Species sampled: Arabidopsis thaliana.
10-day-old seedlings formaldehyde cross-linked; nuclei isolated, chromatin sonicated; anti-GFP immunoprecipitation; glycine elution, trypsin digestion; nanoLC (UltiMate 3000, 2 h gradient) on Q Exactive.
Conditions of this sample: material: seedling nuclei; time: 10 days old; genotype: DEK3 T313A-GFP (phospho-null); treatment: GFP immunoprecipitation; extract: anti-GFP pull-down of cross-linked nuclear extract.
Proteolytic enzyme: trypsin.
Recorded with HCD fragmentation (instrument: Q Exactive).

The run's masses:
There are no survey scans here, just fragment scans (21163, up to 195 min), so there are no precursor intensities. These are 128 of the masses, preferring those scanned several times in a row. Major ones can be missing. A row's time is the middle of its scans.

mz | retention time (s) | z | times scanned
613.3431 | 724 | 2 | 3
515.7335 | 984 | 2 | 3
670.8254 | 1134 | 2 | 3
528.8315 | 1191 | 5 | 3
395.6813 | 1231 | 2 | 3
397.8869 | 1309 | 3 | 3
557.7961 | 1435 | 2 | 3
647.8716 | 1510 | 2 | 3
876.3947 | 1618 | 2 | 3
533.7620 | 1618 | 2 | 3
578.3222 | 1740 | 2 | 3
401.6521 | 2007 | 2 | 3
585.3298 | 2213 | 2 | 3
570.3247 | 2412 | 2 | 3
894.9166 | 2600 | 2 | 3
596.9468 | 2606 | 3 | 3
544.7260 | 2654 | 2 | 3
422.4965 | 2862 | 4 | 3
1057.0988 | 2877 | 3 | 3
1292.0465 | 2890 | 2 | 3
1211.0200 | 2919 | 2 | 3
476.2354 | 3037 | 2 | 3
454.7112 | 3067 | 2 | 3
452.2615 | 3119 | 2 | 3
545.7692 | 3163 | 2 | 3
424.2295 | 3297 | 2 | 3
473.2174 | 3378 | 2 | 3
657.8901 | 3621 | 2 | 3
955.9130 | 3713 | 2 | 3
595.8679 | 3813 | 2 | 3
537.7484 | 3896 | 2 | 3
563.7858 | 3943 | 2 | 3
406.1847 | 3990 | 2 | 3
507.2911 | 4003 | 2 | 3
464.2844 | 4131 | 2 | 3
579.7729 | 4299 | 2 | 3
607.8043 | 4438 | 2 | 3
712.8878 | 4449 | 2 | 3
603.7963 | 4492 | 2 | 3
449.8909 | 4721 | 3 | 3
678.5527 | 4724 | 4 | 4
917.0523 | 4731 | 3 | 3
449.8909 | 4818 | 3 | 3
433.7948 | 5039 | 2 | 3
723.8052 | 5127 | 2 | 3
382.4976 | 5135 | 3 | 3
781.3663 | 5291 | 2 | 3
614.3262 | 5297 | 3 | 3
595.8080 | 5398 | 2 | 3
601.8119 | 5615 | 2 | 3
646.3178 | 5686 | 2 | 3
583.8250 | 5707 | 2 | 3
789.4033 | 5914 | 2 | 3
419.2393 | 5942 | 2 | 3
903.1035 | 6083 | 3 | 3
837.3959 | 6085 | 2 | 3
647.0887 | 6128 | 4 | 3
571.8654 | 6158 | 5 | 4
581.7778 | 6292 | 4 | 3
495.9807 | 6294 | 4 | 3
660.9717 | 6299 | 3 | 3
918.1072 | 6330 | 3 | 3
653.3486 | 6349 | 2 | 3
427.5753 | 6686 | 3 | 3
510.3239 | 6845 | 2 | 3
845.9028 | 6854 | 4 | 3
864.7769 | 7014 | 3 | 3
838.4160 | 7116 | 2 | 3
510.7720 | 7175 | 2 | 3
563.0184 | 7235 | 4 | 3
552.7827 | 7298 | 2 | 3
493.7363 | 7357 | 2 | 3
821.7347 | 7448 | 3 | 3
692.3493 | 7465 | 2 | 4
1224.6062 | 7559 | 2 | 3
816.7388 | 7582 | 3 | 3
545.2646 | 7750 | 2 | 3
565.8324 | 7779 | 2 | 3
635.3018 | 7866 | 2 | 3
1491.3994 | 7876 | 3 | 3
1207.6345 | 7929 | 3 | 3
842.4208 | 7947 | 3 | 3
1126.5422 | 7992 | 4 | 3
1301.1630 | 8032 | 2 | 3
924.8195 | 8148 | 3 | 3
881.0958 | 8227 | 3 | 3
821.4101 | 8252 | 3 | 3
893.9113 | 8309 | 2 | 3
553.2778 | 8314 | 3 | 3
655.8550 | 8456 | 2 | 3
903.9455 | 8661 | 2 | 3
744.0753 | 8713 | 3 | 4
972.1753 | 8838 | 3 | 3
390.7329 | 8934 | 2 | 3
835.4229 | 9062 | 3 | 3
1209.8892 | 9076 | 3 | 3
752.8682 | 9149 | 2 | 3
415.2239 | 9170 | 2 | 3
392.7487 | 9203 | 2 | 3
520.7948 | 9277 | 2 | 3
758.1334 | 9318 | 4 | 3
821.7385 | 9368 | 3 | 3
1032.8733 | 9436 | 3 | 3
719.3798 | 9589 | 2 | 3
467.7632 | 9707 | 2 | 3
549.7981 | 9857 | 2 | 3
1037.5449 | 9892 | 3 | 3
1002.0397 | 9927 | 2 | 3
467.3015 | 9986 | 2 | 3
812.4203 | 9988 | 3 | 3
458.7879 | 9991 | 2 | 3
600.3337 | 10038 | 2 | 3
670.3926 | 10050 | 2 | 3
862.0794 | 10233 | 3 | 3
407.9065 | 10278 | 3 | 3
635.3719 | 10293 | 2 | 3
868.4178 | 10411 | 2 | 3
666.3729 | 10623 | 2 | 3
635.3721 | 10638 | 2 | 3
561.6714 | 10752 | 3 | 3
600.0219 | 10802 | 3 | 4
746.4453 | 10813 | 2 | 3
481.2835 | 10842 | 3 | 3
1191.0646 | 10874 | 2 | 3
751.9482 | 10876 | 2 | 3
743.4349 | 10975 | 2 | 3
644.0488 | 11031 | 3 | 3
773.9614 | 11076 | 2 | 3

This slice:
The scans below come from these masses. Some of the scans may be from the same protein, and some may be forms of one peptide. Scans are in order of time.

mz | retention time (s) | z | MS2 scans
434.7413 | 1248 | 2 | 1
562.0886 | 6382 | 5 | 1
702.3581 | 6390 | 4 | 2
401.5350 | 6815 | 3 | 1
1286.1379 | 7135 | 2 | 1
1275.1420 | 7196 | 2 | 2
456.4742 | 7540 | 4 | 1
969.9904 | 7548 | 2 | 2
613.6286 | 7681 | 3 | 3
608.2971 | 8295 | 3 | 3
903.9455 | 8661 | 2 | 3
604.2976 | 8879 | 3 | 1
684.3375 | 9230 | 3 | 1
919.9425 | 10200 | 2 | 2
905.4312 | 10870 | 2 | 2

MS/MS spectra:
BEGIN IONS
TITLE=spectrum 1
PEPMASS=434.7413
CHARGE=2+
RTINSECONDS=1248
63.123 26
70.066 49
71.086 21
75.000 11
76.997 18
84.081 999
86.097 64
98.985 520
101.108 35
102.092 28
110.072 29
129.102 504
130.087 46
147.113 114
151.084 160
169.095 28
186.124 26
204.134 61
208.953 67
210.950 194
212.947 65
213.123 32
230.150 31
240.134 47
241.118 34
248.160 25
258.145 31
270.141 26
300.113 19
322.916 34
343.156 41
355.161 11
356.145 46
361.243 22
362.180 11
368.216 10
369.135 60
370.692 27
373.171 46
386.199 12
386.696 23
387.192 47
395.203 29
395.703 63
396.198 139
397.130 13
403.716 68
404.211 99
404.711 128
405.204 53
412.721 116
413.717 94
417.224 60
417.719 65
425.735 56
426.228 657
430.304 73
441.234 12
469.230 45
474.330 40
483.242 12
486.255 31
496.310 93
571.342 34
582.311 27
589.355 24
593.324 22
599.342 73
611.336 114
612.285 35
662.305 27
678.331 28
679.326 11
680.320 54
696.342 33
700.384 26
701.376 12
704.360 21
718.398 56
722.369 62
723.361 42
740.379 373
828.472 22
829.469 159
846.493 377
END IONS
Interpreted peaks: none made
Rank 1: no confident match

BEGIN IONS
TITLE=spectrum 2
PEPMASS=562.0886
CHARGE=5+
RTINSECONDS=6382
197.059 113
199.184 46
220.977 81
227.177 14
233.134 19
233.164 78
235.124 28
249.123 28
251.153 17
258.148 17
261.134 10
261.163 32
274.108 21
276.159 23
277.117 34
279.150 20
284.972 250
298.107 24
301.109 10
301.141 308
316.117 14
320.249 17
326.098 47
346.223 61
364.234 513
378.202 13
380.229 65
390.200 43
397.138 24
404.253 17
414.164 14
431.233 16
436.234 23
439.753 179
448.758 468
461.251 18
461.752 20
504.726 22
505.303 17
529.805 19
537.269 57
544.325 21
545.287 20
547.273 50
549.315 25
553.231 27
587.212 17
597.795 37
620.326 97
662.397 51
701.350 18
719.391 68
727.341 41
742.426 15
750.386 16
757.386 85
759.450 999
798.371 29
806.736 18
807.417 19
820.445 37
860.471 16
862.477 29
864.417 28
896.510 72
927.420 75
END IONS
Interpreted peaks: 276.159 = y2 +EK, 404.253 = y3 +K, 620.326 = y5 +SE, 719.391 = y6 +V, 820.445 = y7 +T, 461.251 = y8++ +T, 547.273 = y10++ +GD, 597.795 = y11++ +T, 261.163 = b2 +LF, 390.200 = b3 +E, 537.269 = b4 +F, 757.386 = b13++, 258.148 = y2-H2O, 233.164 = a2, 461.752 = y8++ isotope
Rank 1: LFEFLEKPHVTGDVTGDTTVSEKEK 0.90
Source protein: DEK domain-containing chromatin-associated protein 3 (DEK3, Q9SUA1)

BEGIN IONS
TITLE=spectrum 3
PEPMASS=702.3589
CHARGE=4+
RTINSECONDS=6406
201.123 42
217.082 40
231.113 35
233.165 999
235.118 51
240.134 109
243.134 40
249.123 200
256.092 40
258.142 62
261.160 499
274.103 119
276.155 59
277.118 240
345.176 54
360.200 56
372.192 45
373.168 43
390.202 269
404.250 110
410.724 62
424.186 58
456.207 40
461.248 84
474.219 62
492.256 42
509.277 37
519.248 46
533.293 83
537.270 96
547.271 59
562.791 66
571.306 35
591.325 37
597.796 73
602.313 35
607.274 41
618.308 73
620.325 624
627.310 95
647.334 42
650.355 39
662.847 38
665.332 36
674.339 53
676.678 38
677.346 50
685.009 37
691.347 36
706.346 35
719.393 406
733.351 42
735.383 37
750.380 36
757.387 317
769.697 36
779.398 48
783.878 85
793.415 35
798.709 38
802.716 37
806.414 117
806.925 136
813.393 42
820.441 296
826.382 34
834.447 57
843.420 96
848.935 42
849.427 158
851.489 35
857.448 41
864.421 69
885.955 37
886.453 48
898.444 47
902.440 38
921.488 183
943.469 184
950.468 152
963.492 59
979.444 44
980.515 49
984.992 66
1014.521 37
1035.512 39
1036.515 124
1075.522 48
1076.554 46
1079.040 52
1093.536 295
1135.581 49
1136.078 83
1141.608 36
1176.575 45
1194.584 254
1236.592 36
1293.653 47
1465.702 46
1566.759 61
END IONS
Same neutral mass as scan 2, at another charge and at about the same time. Recurring here: scan 2's y2, y3, y5, y6, y7, y8++, y10++ and y11++.
Interpreted peaks: 276.155 = y2 +EK, 404.250 = y3 +K, 533.293 = y4 +E, 620.325 = y5 +S, 719.393 = y6 +V, 360.200 = y6++, 820.441 = y7 +T, 410.724 = y7++, 921.488 = y8 +T, 461.248 = y8++, 1036.515 = y9 +D, 1093.536 = y10 +G, 547.271 = y10++, 1194.584 = y11 +T, 597.796 = y11++, 1293.653 = y12 +V, 647.334 = y12++, 1465.702 = y14 +GD, 733.351 = y14++, 1566.759 = y15 +T, 783.878 = y15++, 950.468 = y18++ +PHV, 1014.521 = y19++ +K, 676.678 = y19+++, 1079.040 = y20++ +E, 1135.581 = y21++ +L, 806.414 = y22+++ +F, 849.427 = y23+++ +E, 898.444 = y24+++ +F, 261.160 = b2 +LF, 390.202 = b3 +E, 537.270 = b4 +F, 650.355 = b5 +L, 779.398 = b6 +E, 1141.608 = b9 +KPH, 571.306 = b9++, 757.387 = b13++, 806.925 = b14++ +V, 857.448 = b15++ +T, 885.955 = b16++ +G, 943.469 = b17++ +D, 258.142 = y2-H2O, 602.313 = y5-H2O, 1075.522 = y10-H2O, 1176.575 = y11-H2O, 372.192 = b3-H2O, 562.791 = b9-NH3++, 662.847 = b11-NH3++, 848.935 = b15-NH3++, 984.992 = b18-H2O++, 1035.512 = b19-H2O++, 233.165 = a2, 509.277 = a4, 201.123 = internal VT, 217.082 = internal DT, 235.118 = internal PH, 243.134 = internal LE, 249.123 = internal FE-CO, 256.092 = internal TGD-H2O, 274.103 = internal TGD, 277.118 = internal FE, 345.176 = internal SEK, 424.186 = internal FEF, 474.219 = internal SEKE, 492.256 = internal EKPH, 519.248 = internal EFLE, 886.453 = b16++ isotope, 1136.078 = y21++ isotope
Rank 1: LFEFLEKPHVTGDVTGDTTVSEKEK 0.99
Source protein: DEK domain-containing chromatin-associated protein 3 (DEK3, Q9SUA1)

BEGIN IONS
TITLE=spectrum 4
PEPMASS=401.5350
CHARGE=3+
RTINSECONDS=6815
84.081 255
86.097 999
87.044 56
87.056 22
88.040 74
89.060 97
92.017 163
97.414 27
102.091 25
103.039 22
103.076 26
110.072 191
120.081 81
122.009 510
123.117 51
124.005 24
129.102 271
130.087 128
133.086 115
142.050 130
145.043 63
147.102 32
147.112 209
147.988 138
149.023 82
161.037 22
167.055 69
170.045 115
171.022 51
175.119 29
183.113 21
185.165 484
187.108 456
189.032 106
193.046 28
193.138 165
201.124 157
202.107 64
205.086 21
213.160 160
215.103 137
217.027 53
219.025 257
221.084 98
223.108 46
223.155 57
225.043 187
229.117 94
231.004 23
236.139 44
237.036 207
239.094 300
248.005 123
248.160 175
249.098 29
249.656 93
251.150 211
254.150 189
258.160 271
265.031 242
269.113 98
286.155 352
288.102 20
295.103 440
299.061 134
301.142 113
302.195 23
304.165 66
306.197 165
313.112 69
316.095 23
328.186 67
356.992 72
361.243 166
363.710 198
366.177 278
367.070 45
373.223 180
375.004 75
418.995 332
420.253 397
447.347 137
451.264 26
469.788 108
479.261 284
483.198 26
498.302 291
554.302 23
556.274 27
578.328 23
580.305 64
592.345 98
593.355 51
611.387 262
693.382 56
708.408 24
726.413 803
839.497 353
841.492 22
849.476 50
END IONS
Interpreted peaks: 147.112 = y1 +K, 248.160 = y2 +T, 361.243 = y3 +I, 498.302 = y4 +H, 249.656 = y4++, 611.387 = y5 +I, 306.197 = y5++, 726.413 = y6 +D, 363.710 = y6++, 839.497 = y7 +L, 420.253 = y7++, 469.788 = y8++ +V, 265.031 = b2 +C[+45.9877]D, 129.102 = y1-H2O, 130.087 = y1-NH3, 708.408 = y6-H2O, 122.009 = a1, 237.036 = a2, 328.186 = internal DVL, 366.177 = internal DIH, 479.261 = internal LDIH, 84.081 = immonium K-NH3, 86.097 = immonium L/I, 88.040 = immonium D, 110.072 = immonium H
Rank 1: C[+45.9877]DVLDIHITK 0.90
Source protein: DEK domain-containing chromatin-associated protein 3 (DEK3, Q9SUA1)

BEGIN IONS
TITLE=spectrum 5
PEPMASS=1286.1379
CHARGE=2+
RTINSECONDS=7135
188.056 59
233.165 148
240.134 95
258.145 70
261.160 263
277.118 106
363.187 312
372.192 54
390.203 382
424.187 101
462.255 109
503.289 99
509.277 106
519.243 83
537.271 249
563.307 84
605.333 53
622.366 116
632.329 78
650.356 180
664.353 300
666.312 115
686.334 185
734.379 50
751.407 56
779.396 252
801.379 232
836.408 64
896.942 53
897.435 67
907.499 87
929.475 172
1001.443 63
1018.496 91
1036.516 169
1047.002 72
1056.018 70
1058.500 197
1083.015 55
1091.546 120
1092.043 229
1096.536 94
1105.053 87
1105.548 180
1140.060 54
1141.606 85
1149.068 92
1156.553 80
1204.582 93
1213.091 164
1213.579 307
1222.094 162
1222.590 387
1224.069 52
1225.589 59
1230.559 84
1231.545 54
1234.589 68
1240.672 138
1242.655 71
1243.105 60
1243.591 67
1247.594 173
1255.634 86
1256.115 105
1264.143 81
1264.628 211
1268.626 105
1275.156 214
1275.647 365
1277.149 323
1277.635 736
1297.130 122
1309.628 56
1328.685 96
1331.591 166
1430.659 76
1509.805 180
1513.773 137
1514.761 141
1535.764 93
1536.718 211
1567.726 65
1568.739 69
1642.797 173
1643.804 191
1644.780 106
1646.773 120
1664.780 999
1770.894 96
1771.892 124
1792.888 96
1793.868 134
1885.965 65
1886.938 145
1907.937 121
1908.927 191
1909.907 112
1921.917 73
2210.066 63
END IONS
Relative to scan 3, this peptide measures about 235.15 Da lighter. The peaks in common include that scan's b2, b3, b4, b5, b6 and b9. Moved by the same mass, divided by the ion's charge: scan 3's y14 to 1230.559 (y12 here), y15 to 1331.591 (y13 here), y15++ to 666.312 (y13++ here).
Interpreted peaks: 363.187 = y3 +SEK, 462.255 = y4 +V, 563.307 = y5 +T, 664.353 = y6 +T, 836.408 = y8 +GD, 1036.516 = y10 +VT, 1230.559 = y12 +GD(na), 1331.591 = y13 +T, 666.312 = y13++, 1430.659 = y14 +V, 1567.726 = y15 +H, 1664.780 = y16 +P, 1921.917 = y18 +EK, 1091.546 = y20++ +FL, 261.160 = b2 +LF, 390.203 = b3 +E, 537.271 = b4 +F, 650.356 = b5 +L, 779.396 = b6 +E, 907.499 = b7 +K, 1141.606 = b9 +PH, 1240.672 = b10 +V, 1535.764 = b13 +TGD(na), 1792.888 = b16 +VTG, 896.942 = b16++, 1907.937 = b17 +D, 1105.053 = b20++ +TTV, 1213.091 = b22++ +SE, 258.145 = y2-H2O, 1018.496 = y10-H2O, 1646.773 = y16-H2O, 1083.015 = y20-NH3++, 372.192 = b3-H2O, 1047.002 = b19-NH3++, 1096.536 = b20-NH3++, 1140.060 = b21-NH3++, 1204.582 = b22-NH3++, 233.165 = a2, 509.277 = a4, 751.407 = a6, 1277.149 = precursor-H2O++, 1277.635 = precursor-NH3++, 277.118 = internal FE, 424.187 = internal FEF, 519.243 = internal EFLE, 1092.043 = y20++ isotope, 1105.548 = b20++ isotope, 1568.739 = y15 isotope, 1908.927 = b17 isotope
Rank 1: LFEFLEKPHVTGDVTGDTTVSEK plus a sodium ion in place of a proton (+21.982 Da), site not determined 0.90
Source protein: DEK domain-containing chromatin-associated protein 3 (DEK3, Q9SUA1)

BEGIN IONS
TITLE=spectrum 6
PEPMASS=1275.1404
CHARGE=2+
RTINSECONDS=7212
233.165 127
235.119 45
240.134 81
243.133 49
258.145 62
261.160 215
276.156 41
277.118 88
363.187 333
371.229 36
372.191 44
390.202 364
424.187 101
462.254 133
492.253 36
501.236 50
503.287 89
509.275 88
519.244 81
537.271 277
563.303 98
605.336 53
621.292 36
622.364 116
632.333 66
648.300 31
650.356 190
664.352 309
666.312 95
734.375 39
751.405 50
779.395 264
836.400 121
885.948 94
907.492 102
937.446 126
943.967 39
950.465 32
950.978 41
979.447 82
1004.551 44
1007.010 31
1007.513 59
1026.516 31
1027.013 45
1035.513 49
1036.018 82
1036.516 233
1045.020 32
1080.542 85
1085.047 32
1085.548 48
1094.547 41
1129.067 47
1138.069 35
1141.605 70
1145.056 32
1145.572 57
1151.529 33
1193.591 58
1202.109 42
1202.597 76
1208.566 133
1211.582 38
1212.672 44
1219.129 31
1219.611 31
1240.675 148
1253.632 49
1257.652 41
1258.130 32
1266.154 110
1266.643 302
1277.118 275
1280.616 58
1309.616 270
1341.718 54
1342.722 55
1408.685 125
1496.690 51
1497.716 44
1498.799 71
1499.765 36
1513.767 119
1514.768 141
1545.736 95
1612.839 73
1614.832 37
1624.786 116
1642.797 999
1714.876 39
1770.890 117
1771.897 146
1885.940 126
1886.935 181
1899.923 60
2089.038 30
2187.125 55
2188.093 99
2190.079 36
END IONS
Compared with scan 5, the neutral mass is about 21.99 Da lighter. The peaks in common include scan 5's b9, b10, y3, y4, y5, y6, y8 and y10. Shifted by that mass, divided by the ion's charge: scan 5's b13 to 1513.767, b16 to 1770.890, b16++ to 885.948, b17 to 1885.940, y12 to 1208.566.
Interpreted peaks: 276.156 = y2 +EK, 363.187 = y3 +S, 462.254 = y4 +V, 563.303 = y5 +T, 664.352 = y6 +T, 836.400 = y8 +GD, 937.446 = y9 +T, 1036.516 = y10 +V, 1151.529 = y11 +D, 1208.566 = y12 +G, 1309.616 = y13 +T, 1408.685 = y14 +V, 1545.736 = y15 +H, 1642.797 = y16 +P, 1899.923 = y18 +EK, 950.465 = y18++, 1007.010 = y19++ +L, 1080.542 = y20++ +F, 1145.056 = y21++ +E, 261.160 = b2 +LF, 390.202 = b3 +E, 537.271 = b4 +F, 650.356 = b5 +L, 779.395 = b6 +E, 907.492 = b7 +K, 1004.551 = b8 +P, 1141.605 = b9 +H, 1240.675 = b10 +V, 1341.718 = b11 +T, 1513.767 = b13 +GD, 1612.839 = b14 +V, 1770.890 = b16 +TG, 885.948 = b16++, 1885.940 = b17 +D, 258.145 = y2-H2O, 1624.786 = y16-H2O, 372.191 = b3-H2O, 1035.513 = b19-H2O++, 1036.018 = b19-NH3++, 1085.047 = b20-H2O++, 1085.548 = b20-NH3++, 1129.067 = b21-NH3++, 1193.591 = b22-NH3++, 233.165 = a2, 509.275 = a4, 622.364 = a5, 751.405 = a6, 1212.672 = a10, 1266.643 = precursor-NH3++, 235.119 = internal PH, 243.133 = internal LE, 277.118 = internal FE, 371.229 = internal LEK, 424.187 = internal FEF, 492.253 = internal EKPH, 519.244 = internal EFLE, 1007.513 = y19++ isotope, 1342.722 = b11 isotope, 1514.768 = b13 isotope, 1771.897 = b16 isotope, 1886.935 = b17 isotope
Rank 1: LFEFLEKPHVTGDVTGDTTVSEK 0.99
Source protein: DEK domain-containing chromatin-associated protein 3 (DEK3, Q9SUA1)

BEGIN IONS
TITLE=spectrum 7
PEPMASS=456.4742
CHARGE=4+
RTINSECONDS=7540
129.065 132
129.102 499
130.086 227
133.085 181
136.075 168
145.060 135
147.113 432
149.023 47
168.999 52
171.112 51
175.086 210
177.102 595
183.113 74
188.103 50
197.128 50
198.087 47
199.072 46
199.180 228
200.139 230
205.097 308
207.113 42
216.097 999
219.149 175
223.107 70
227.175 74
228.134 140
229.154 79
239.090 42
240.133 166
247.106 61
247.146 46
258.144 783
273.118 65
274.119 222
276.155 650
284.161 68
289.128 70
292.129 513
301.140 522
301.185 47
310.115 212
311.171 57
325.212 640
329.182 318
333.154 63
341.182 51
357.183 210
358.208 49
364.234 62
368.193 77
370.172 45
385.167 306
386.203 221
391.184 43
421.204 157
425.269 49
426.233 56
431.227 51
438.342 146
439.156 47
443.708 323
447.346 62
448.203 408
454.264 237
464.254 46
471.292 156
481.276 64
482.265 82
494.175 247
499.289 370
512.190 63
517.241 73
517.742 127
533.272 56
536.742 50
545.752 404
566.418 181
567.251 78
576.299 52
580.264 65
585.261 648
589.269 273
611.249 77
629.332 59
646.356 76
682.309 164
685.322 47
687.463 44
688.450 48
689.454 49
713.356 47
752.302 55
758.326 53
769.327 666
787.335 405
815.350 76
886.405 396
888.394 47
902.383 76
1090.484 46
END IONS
Interpreted peaks: 147.113 = y1 +K, 276.155 = y2 +E, 391.184 = y3 +D, 448.203 = y4 +G, 585.261 = y5 +H, 787.335 = y6 +W(ox), 886.405 = y7 +V, 443.708 = y7++, 517.241 = y8++ +F, 1090.484 = y9 +G, 545.752 = y9++, 589.269 = y10++ +S, 216.097 = b2 +TN, 329.182 = b3 +I, 499.289 = b5 +LG, 646.356 = b6 +F, 129.102 = y1-H2O, 130.086 = y1-NH3, 258.144 = y2-H2O, 567.251 = y5-H2O, 769.327 = y6-H2O, 385.167 = y6-H2O++, 536.742 = y9-H2O++, 580.264 = y10-H2O++, 682.309 = y12-H2O++, 198.087 = b2-H2O, 199.072 = b2-NH3, 311.171 = b3-H2O, 481.276 = b5-H2O, 482.265 = b5-NH3, 629.332 = b6-NH3, 188.103 = a2, 301.185 = a3, 471.292 = a5, 145.060 = internal SG, 171.112 = internal LG, 177.102 = internal GF-CO, 199.180 = internal IL-CO, 200.139 = internal NI-CO, 205.097 = internal GF, 219.149 = internal FV-CO, 227.175 = internal IL, 228.134 = internal NI, 247.146 = internal FV, 274.119 = internal GFS-H2O, 292.129 = internal GFS, 310.115 = internal HGD, 439.156 = internal HGDE, 512.190 = internal W(ox)HGD
Rank 1: TNILGFSGFVW(ox)HGDEK 0.90
Source protein: DEK domain-containing chromatin-associated protein 3 (DEK3, Q9SUA1)

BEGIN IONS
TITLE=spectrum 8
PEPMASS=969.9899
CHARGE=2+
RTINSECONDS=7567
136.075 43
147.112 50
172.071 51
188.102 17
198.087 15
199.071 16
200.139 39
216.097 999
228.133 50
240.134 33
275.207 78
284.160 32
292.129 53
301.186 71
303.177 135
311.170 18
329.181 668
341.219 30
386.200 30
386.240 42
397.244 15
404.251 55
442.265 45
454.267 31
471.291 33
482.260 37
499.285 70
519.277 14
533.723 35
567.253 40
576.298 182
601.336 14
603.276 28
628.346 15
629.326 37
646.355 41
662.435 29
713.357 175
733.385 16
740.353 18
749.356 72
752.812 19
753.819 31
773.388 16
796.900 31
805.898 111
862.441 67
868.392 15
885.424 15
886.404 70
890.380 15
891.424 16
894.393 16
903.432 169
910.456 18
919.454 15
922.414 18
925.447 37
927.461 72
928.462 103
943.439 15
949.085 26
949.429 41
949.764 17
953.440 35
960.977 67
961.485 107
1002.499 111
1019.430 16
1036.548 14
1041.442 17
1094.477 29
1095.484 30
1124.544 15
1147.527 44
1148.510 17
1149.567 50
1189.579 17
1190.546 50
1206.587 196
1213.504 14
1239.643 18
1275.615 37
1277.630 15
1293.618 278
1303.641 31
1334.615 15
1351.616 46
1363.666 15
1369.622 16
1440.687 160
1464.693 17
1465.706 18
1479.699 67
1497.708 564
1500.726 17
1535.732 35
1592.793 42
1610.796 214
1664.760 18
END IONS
Against scan 7, the neutral mass is about 116.10 Da heavier. Recurring here: scan 7's b2, b3, b5, b6 and y1. Shifted by that mass: that scan's y6 to 903.432 (y7 here), y7 to 1002.499 (y8 here), y9 to 1206.587 (y10 here).
Interpreted peaks: 147.112 = y1 +K, 275.207 = y2 +K, 404.251 = y3 +E, 519.277 = y4 +D, 576.298 = y5 +G, 713.357 = y6 +H, 903.432 = y7 +W(kyn), 1002.499 = y8 +V, 1149.567 = y9 +F, 1206.587 = y10 +G, 1293.618 = y11 +S, 1440.687 = y12 +F, 1497.708 = y13 +G, 749.356 = y13++, 1610.796 = y14 +L, 805.898 = y14++, 862.441 = y15++ +I, 919.454 = y16++ +N, 216.097 = b2 +TN, 329.181 = b3 +I, 442.265 = b4 +L, 499.285 = b5 +G, 646.355 = b6 +F, 733.385 = b7 +S, 1036.548 = b10 +GFV, 1363.666 = b12 +W(kyn)H, 1535.732 = b14 +GD, 1664.760 = b15 +E, 386.240 = y3-H2O, 885.424 = y7-H2O, 886.404 = y7-NH3, 1275.615 = y11-H2O, 1479.699 = y13-H2O, 740.353 = y13-H2O++, 1592.793 = y14-H2O, 796.900 = y14-H2O++, 910.456 = y16-H2O++, 198.087 = b2-H2O, 199.071 = b2-NH3, 311.170 = b3-H2O, 482.260 = b5-NH3, 628.346 = b6-H2O, 629.326 = b6-NH3, 773.388 = b8-NH3, 188.102 = a2, 301.186 = a3, 471.291 = a5, 960.977 = precursor-H2O++, 200.139 = internal NI-CO, 228.133 = internal NI, 292.129 = internal GFS, 341.219 = internal NIL, 961.485 = precursor-H2O++ isotope
Rank 1: TNILGFSGFVW(kyn)HGDEKK 0.90
Source protein: DEK domain-containing chromatin-associated protein 3 (DEK3, Q9SUA1)

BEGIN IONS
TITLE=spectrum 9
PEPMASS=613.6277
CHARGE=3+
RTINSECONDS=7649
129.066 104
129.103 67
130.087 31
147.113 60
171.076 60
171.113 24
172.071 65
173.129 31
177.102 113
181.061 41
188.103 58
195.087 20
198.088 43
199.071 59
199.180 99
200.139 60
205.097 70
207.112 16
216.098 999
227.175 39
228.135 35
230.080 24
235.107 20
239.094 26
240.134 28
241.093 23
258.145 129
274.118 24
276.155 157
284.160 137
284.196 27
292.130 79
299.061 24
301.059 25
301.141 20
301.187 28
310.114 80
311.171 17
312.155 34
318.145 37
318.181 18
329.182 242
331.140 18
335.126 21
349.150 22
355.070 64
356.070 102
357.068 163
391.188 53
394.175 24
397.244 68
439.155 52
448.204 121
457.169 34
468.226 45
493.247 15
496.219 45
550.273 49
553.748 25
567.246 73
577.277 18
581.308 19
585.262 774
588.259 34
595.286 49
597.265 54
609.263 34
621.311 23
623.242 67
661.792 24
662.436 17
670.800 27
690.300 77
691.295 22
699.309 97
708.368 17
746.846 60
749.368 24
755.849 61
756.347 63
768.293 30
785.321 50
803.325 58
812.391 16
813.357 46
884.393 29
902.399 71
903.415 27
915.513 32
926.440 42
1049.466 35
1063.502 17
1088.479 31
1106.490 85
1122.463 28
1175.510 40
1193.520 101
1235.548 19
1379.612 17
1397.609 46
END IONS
Compared with scan 7, this peptide measures about 15.99 Da heavier. The peaks in common include scan 7's b2, b3, y1, y2, y4 and y5. Moved by the same mass, divided by the ion's charge: scan 7's y6 to 803.325, y7 to 902.399, y9 to 1106.490, y9++ to 553.748, y10++ to 597.265.
Interpreted peaks: 147.113 = y1 +K, 276.155 = y2 +E, 448.204 = y4 +GD, 585.262 = y5 +H, 803.325 = y6 +W(diox), 902.399 = y7 +V, 1049.466 = y8 +F, 1106.490 = y9 +G, 553.748 = y9++, 1193.520 = y10 +S, 597.265 = y10++, 670.800 = y11++ +F, 1397.609 = y12 +G, 699.309 = y12++, 755.849 = y13++ +L, 812.391 = y14++ +I, 216.098 = b2 +TN, 329.182 = b3 +I, 129.103 = y1-H2O, 130.087 = y1-NH3, 258.145 = y2-H2O, 567.246 = y5-H2O, 785.321 = y6-H2O, 884.393 = y7-H2O, 1088.479 = y9-H2O, 1175.510 = y10-H2O, 588.259 = y10-H2O++, 661.792 = y11-H2O++, 1379.612 = y12-H2O, 690.300 = y12-H2O++, 746.846 = y13-H2O++, 198.088 = b2-H2O, 199.071 = b2-NH3, 311.171 = b3-H2O, 312.155 = b3-NH3, 188.103 = a2, 301.187 = a3, 171.113 = internal LG, 177.102 = internal GF-CO, 195.087 = internal HG, 199.180 = internal IL-CO, 200.139 = internal NI-CO, 205.097 = internal GF, 207.112 = internal FS-CO, 227.175 = internal IL, 228.135 = internal NI, 235.107 = internal FS, 274.118 = internal GFS-H2O, 284.196 = internal ILG, 292.130 = internal GFS, 310.114 = internal HGD, 318.145 = internal VW(diox), 318.181 = internal LGF, 349.150 = internal GFSG, 439.155 = internal HGDE, 756.347 = y13++ isotope
Rank 1: TNILGFSGFVW(diox)HGDEK 0.90
Source protein: DEK domain-containing chromatin-associated protein 3 (DEK3, Q9SUA1)

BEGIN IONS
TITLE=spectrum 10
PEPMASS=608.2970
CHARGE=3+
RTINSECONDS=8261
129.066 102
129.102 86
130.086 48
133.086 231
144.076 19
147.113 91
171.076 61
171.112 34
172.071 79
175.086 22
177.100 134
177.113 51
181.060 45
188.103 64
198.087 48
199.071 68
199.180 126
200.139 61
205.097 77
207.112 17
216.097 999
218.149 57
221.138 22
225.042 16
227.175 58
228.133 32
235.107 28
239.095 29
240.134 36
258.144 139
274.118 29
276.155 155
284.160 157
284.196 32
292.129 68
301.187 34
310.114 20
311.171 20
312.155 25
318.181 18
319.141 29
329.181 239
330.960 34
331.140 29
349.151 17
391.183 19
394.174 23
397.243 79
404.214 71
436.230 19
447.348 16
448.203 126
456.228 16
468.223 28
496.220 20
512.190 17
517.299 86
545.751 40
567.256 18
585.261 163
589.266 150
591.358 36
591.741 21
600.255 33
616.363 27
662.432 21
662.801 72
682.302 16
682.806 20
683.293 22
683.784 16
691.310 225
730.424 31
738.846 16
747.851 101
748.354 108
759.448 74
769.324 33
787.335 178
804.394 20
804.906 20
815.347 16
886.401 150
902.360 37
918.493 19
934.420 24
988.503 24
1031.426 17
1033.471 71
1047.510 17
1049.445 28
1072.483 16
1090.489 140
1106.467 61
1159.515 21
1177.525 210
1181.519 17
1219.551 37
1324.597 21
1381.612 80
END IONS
Same neutral mass as scan 7, at another charge, but 12 min later. Recurring here: that scan's y3, y4, y5, y6, y7, y9, y9++ and y10++.
Interpreted peaks: 147.113 = y1 +K, 276.155 = y2 +E, 391.183 = y3 +D, 448.203 = y4 +G, 585.261 = y5 +H, 787.335 = y6 +W(ox), 394.174 = y6++, 886.401 = y7 +V, 1033.471 = y8 +F, 1090.489 = y9 +G, 545.751 = y9++, 1177.525 = y10 +S, 589.266 = y10++, 1324.597 = y11 +F, 662.801 = y11++, 1381.612 = y12 +G, 691.310 = y12++, 747.851 = y13++ +L, 804.394 = y14++ +I, 216.097 = b2 +TN, 329.181 = b3 +I, 129.102 = y1-H2O, 130.086 = y1-NH3, 258.144 = y2-H2O, 567.256 = y5-H2O, 769.324 = y6-H2O, 1072.483 = y9-H2O, 1159.515 = y10-H2O, 682.302 = y12-H2O++, 738.846 = y13-H2O++, 198.087 = b2-H2O, 199.071 = b2-NH3, 311.171 = b3-H2O, 312.155 = b3-NH3, 188.103 = a2, 301.187 = a3, 171.112 = internal LG, 199.180 = internal IL-CO, 200.139 = internal NI-CO, 205.097 = internal GF, 207.112 = internal FS-CO, 227.175 = internal IL, 228.133 = internal NI, 235.107 = internal FS, 274.118 = internal GFS-H2O, 284.196 = internal ILG, 292.129 = internal GFS, 310.114 = internal HGD, 318.181 = internal LGF, 349.151 = internal GFSG, 512.190 = internal W(ox)HGD, 682.806 = y12-H2O++ isotope, 748.354 = y13++ isotope
Rank 1: TNILGFSGFVW(ox)HGDEK 0.90
Source protein: DEK domain-containing chromatin-associated protein 3 (DEK3, Q9SUA1)

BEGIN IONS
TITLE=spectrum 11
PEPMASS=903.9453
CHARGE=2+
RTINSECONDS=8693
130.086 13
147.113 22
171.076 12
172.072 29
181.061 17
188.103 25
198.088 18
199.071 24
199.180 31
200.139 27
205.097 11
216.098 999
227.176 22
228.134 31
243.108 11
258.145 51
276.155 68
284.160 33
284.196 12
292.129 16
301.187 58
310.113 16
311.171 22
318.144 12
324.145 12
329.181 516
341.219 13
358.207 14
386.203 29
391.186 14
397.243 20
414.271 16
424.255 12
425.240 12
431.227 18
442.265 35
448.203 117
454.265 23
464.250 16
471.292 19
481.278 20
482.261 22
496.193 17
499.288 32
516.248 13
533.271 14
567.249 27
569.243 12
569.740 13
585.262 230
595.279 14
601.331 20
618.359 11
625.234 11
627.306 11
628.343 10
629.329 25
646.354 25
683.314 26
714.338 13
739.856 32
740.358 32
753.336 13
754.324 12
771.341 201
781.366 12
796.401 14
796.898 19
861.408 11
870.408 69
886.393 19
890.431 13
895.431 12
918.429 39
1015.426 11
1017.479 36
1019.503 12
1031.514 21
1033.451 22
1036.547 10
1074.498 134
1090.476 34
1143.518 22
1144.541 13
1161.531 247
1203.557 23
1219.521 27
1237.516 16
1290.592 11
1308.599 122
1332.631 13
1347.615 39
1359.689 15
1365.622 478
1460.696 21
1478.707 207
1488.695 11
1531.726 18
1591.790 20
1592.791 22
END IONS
Relative to scan 7, this peptide measures about 15.99 Da lighter. Recurring here: scan 7's b3, b5, b6, y1, y2, y3, y4 and y5. Shifted by that mass: that scan's y6 to 771.341, y7 to 870.408, y9 to 1074.498.
Interpreted peaks: 147.113 = y1 +K, 276.155 = y2 +E, 391.186 = y3 +D, 448.203 = y4 +G, 585.262 = y5 +H, 771.341 = y6 +W, 870.408 = y7 +V, 1017.479 = y8 +F, 1074.498 = y9 +G, 1161.531 = y10 +S, 1308.599 = y11 +F, 1365.622 = y12 +G, 683.314 = y12++, 1478.707 = y13 +L, 739.856 = y13++, 1591.790 = y14 +I, 796.401 = y14++, 216.098 = b2 +TN, 329.181 = b3 +I, 442.265 = b4 +L, 499.288 = b5 +G, 646.354 = b6 +F, 1036.547 = b10, 1359.689 = b12 +WH, 1531.726 = b14 +GD, 130.086 = y1-NH3, 258.145 = y2-H2O, 567.249 = y5-H2O, 753.336 = y6-H2O, 1143.518 = y10-H2O, 1290.592 = y11-H2O, 1347.615 = y12-H2O, 1460.696 = y13-H2O, 198.088 = b2-H2O, 199.071 = b2-NH3, 311.171 = b3-H2O, 424.255 = b4-H2O, 425.240 = b4-NH3, 481.278 = b5-H2O, 482.261 = b5-NH3, 628.343 = b6-H2O, 629.329 = b6-NH3, 188.103 = a2, 301.187 = a3, 414.271 = a4, 471.292 = a5, 618.359 = a6, 895.431 = precursor-NH3++, 199.180 = internal IL-CO, 200.139 = internal NI-CO, 205.097 = internal GF, 227.176 = internal IL, 228.134 = internal NI, 284.196 = internal ILG, 292.129 = internal GFS, 310.113 = internal HGD, 324.145 = internal WH, 341.219 = internal NIL, 496.193 = internal WHGD, 740.358 = y13++ isotope, 796.898 = y14++ isotope, 1592.791 = y14 isotope
Rank 1: TNILGFSGFVWHGDEK 0.99
Source protein: DEK domain-containing chromatin-associated protein 3 (DEK3, Q9SUA1)

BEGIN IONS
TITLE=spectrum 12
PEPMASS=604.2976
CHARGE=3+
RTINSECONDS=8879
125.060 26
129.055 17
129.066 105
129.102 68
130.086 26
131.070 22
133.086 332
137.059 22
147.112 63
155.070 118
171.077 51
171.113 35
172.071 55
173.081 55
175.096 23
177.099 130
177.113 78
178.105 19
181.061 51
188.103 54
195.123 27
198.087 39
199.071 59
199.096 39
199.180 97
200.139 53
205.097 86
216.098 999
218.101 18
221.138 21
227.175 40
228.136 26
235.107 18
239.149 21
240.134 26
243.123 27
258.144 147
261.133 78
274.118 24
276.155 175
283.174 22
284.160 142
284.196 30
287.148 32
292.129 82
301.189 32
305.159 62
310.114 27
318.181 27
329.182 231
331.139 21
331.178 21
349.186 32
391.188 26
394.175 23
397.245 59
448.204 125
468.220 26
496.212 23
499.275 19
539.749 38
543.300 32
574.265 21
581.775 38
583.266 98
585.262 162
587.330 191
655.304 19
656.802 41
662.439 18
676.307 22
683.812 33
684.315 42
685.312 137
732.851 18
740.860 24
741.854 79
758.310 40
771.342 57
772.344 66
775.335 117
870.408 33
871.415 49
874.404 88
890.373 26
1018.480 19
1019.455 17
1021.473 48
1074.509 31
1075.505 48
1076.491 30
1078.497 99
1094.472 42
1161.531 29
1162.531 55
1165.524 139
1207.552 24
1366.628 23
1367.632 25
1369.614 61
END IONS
Relative to scan 11, this peptide measures about 3.99 Da heavier. Recurring here: scan 11's b2, b3, y1, y2, y4 and y5. Moved by the same mass: scan 11's y6 to 775.335, y7 to 874.404, y8 to 1021.473, y9 to 1078.497, y10 to 1165.524.
Interpreted peaks: 147.112 = y1 +K, 276.155 = y2 +E, 448.204 = y4 +GD, 585.262 = y5 +H, 775.335 = y6 +W(kyn), 874.404 = y7 +V, 1021.473 = y8 +F, 1078.497 = y9 +G, 539.749 = y9++, 1165.524 = y10 +S, 583.266 = y10++, 656.802 = y11++ +F, 1369.614 = y12 +G, 685.312 = y12++, 741.854 = y13++ +L, 216.098 = b2 +TN, 329.182 = b3 +I, 129.102 = y1-H2O, 130.086 = y1-NH3, 258.144 = y2-H2O, 758.310 = y6-NH3, 574.265 = y10-H2O++, 676.307 = y12-H2O++, 732.851 = y13-H2O++, 198.087 = b2-H2O, 199.071 = b2-NH3, 188.103 = a2, 301.189 = a3, 171.113 = internal LG, 199.180 = internal IL-CO, 200.139 = internal NI-CO, 205.097 = internal GF, 227.175 = internal IL, 228.136 = internal NI, 235.107 = internal FS, 274.118 = internal GFS-H2O, 284.196 = internal ILG, 292.129 = internal GFS, 310.114 = internal HGD, 318.181 = internal LGF
Rank 1: TNILGFSGFVW(kyn)HGDEK 0.90
Source protein: DEK domain-containing chromatin-associated protein 3 (DEK3, Q9SUA1)

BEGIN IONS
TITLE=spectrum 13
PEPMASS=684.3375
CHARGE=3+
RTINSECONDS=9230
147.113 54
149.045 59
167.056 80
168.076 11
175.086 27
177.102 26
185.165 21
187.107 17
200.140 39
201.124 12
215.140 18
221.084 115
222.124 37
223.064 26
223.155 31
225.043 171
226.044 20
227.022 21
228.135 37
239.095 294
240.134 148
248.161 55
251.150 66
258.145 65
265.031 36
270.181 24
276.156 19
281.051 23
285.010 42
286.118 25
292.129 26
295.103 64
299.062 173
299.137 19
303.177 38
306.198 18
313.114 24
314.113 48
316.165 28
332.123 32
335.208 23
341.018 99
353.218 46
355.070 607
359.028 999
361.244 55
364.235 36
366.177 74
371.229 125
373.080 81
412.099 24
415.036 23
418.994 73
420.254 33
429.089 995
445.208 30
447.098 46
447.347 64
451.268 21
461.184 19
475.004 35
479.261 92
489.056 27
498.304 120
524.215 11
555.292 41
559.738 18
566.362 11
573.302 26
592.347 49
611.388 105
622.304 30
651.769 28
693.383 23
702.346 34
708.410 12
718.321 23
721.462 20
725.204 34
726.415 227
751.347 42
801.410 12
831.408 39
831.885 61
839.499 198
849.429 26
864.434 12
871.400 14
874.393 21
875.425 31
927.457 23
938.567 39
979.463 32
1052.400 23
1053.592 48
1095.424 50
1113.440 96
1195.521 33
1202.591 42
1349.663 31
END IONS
Interpreted peaks: 147.113 = y1 +K, 248.161 = y2 +T, 361.244 = y3 +I, 498.304 = y4 +H, 611.388 = y5 +I, 306.198 = y5++, 726.415 = y6 +D, 839.499 = y7 +L, 420.254 = y7++, 938.567 = y8 +V, 1053.592 = y9 +D, 1202.591 = y10 +C[+45.9877], 1349.663 = y11 +F, 258.145 = b2 +EK, 371.229 = b3 +L, 573.302 = b4 +W[+15.9949], 702.346 = b5 +E, 1113.440 = b8 +FC[+45.9877]D, 708.410 = y6-H2O, 831.885 = y13-H2O++, 240.134 = b2-H2O, 353.218 = b3-H2O, 555.292 = b4-H2O, 831.408 = b6-H2O, 1095.424 = b8-H2O, 364.235 = internal IHI, 366.177 = internal DIH, 412.099 = internal FC[+45.9877]D, 445.208 = internal LW[+15.9949]E, 479.261 = internal LDIH
Rank 1: EKLW[+15.9949]EFC[+45.9877]DVLDIHITK 0.40
Source protein: DEK domain-containing chromatin-associated protein 3 (DEK3, Q9SUA1), if the peptide is right

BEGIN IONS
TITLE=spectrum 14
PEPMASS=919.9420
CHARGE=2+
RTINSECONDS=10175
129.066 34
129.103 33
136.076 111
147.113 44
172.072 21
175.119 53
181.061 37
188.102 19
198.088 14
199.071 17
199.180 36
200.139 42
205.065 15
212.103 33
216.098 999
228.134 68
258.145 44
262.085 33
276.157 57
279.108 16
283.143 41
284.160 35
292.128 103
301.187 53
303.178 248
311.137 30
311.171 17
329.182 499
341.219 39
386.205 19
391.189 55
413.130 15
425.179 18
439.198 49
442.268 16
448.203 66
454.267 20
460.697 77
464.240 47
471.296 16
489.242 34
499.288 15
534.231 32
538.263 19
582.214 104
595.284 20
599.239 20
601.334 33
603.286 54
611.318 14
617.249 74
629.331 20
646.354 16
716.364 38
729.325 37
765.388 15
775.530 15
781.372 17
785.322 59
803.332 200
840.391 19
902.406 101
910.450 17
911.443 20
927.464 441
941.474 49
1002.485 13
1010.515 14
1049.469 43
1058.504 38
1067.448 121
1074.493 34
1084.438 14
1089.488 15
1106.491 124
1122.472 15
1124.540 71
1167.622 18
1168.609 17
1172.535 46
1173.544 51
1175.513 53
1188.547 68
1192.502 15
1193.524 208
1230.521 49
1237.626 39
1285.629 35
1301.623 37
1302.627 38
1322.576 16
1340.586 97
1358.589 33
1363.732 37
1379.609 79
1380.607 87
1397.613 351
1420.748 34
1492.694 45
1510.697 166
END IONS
Interpreted peaks: none made
Rank 1: unidentified

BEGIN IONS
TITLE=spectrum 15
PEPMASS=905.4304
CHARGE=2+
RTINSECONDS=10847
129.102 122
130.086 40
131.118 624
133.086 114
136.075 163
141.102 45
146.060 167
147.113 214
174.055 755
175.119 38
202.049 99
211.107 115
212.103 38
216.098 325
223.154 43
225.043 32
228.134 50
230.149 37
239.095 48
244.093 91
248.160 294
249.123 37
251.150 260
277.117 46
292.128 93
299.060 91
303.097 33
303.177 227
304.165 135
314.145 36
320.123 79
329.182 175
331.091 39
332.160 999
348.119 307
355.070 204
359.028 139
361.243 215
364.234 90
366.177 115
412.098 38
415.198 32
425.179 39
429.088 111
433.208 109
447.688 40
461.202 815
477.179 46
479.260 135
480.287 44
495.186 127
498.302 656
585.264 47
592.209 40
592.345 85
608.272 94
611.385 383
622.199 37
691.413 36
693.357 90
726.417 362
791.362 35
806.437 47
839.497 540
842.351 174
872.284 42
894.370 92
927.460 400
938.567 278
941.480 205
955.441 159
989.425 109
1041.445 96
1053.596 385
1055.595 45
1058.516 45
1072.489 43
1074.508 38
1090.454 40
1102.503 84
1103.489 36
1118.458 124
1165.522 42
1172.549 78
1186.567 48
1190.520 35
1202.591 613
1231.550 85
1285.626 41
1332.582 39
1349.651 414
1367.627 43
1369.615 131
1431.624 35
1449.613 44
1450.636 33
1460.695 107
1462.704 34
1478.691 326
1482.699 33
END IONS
Interpreted peaks: 147.113 = y1 +K, 248.160 = y2 +T, 361.243 = y3 +I, 498.302 = y4 +H, 611.385 = y5 +I, 726.417 = y6 +D, 839.497 = y7 +L, 938.567 = y8 +V, 1053.596 = y9 +D, 1202.591 = y10 +C[+45.9877], 1349.651 = y11 +F, 1478.691 = y12 +E, 332.160 = b2 +LW[+31.9898], 461.202 = b3 +E, 608.272 = b4 +F, 872.284 = b6 +C[+45.9877]D, 1449.613 = b11, 129.102 = y1-H2O, 130.086 = y1-NH3, 230.149 = y2-H2O, 480.287 = y4-H2O, 1460.695 = y12-H2O, 314.145 = b2-H2O, 304.165 = a2, 433.208 = a3, 223.154 = internal IH-CO, 249.123 = internal EF-CO, 251.150 = internal IH, 277.117 = internal EF, 320.123 = internal W[+31.9898]E-CO, 348.119 = internal W[+31.9898]E, 364.234 = internal IHI, 366.177 = internal DIH, 412.098 = internal FC[+45.9877]D, 477.179 = internal C[+45.9877]DVL, 479.260 = internal LDIH, 495.186 = internal W[+31.9898]EF
Rank 1: LW[+31.9898]EFC[+45.9877]DVLDIHITK 0.40
Source protein: DEK domain-containing chromatin-associated protein 3 (DEK3, Q9SUA1), if the peptide is right

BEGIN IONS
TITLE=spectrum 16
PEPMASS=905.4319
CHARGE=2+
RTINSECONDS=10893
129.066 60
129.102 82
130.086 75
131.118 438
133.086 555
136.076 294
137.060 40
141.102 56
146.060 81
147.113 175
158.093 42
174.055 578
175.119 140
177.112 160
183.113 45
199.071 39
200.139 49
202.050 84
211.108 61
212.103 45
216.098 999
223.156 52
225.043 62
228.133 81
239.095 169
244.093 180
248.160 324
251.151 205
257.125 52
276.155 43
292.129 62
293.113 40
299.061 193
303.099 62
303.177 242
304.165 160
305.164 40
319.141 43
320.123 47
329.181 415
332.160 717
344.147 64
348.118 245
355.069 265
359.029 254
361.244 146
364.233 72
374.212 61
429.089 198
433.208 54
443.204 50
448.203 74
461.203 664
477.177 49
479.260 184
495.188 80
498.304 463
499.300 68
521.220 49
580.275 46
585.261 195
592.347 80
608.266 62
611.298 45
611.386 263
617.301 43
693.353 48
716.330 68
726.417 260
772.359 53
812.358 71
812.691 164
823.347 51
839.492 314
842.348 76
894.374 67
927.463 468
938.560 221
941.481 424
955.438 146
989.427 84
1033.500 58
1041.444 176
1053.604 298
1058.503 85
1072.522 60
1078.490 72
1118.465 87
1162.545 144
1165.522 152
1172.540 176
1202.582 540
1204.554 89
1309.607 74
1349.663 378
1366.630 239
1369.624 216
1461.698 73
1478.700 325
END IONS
Interpreted peaks: 147.113 = y1 +K, 248.160 = y2 +T, 361.244 = y3 +I, 498.304 = y4 +H, 611.386 = y5 +I, 726.417 = y6 +D, 839.492 = y7 +L, 938.560 = y8 +V, 1053.604 = y9 +D, 1202.582 = y10 +C[+45.9877], 1349.663 = y11 +F, 1478.700 = y12 +E, 332.160 = b2 +LW[+31.9898], 461.203 = b3 +E, 608.266 = b4 +F, 129.102 = y1-H2O, 130.086 = y1-NH3, 304.165 = a2, 433.208 = a3, 580.275 = a4, 364.233 = internal IHI, 477.177 = internal W[+31.9898]EF-H2O, 479.260 = internal LDIH, 495.188 = internal W[+31.9898]EF
Rank 1: LW[+31.9898]EFC[+45.9877]DVLDIHITK 0.40
Source protein: DEK domain-containing chromatin-associated protein 3 (DEK3, Q9SUA1), if the peptide is right

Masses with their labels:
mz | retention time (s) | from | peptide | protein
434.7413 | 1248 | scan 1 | unknown | -
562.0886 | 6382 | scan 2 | LFEFLEKPHVTGDVTGDTTVSEKEK | DEK3
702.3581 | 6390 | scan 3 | LFEFLEKPHVTGDVTGDTTVSEKEK | DEK3
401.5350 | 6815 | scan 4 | C[+45.9877]DVLDIHITK | DEK3
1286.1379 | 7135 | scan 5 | LFEFLEKPHVTGDVTGDTTVSEK, carrying a sodium ion in place of a proton (+21.982 Da) at an undetermined site | DEK3
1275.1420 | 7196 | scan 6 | LFEFLEKPHVTGDVTGDTTVSEK | DEK3
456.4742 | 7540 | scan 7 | TNILGFSGFVW(ox)HGDEK | DEK3
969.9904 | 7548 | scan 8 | TNILGFSGFVW(kyn)HGDEKK | DEK3
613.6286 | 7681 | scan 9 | TNILGFSGFVW(diox)HGDEK | DEK3
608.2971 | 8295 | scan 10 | TNILGFSGFVW(ox)HGDEK | DEK3
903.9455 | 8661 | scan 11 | TNILGFSGFVWHGDEK | DEK3
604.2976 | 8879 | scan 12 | TNILGFSGFVW(kyn)HGDEK | DEK3
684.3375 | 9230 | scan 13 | EKLW[+15.9949]EFC[+45.9877]DVLDIHITK (only a guess) | DEK3, if the peptide is right
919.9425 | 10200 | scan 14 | unknown | -
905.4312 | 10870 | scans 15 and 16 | LW[+31.9898]EFC[+45.9877]DVLDIHITK (only a guess) | DEK3, if the peptide is right

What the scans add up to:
- Scans 2, 3, 4, 5, 6, 7, 8, 9, 10, 11 and 12: 5 peptides of DEK domain-containing chromatin-associated protein 3 (DEK3, Q9SUA1). These scans cover residues 390-406, 427-436 and 448-472 of its 763 residues. Scans 13, 15 and 16 may belong here too.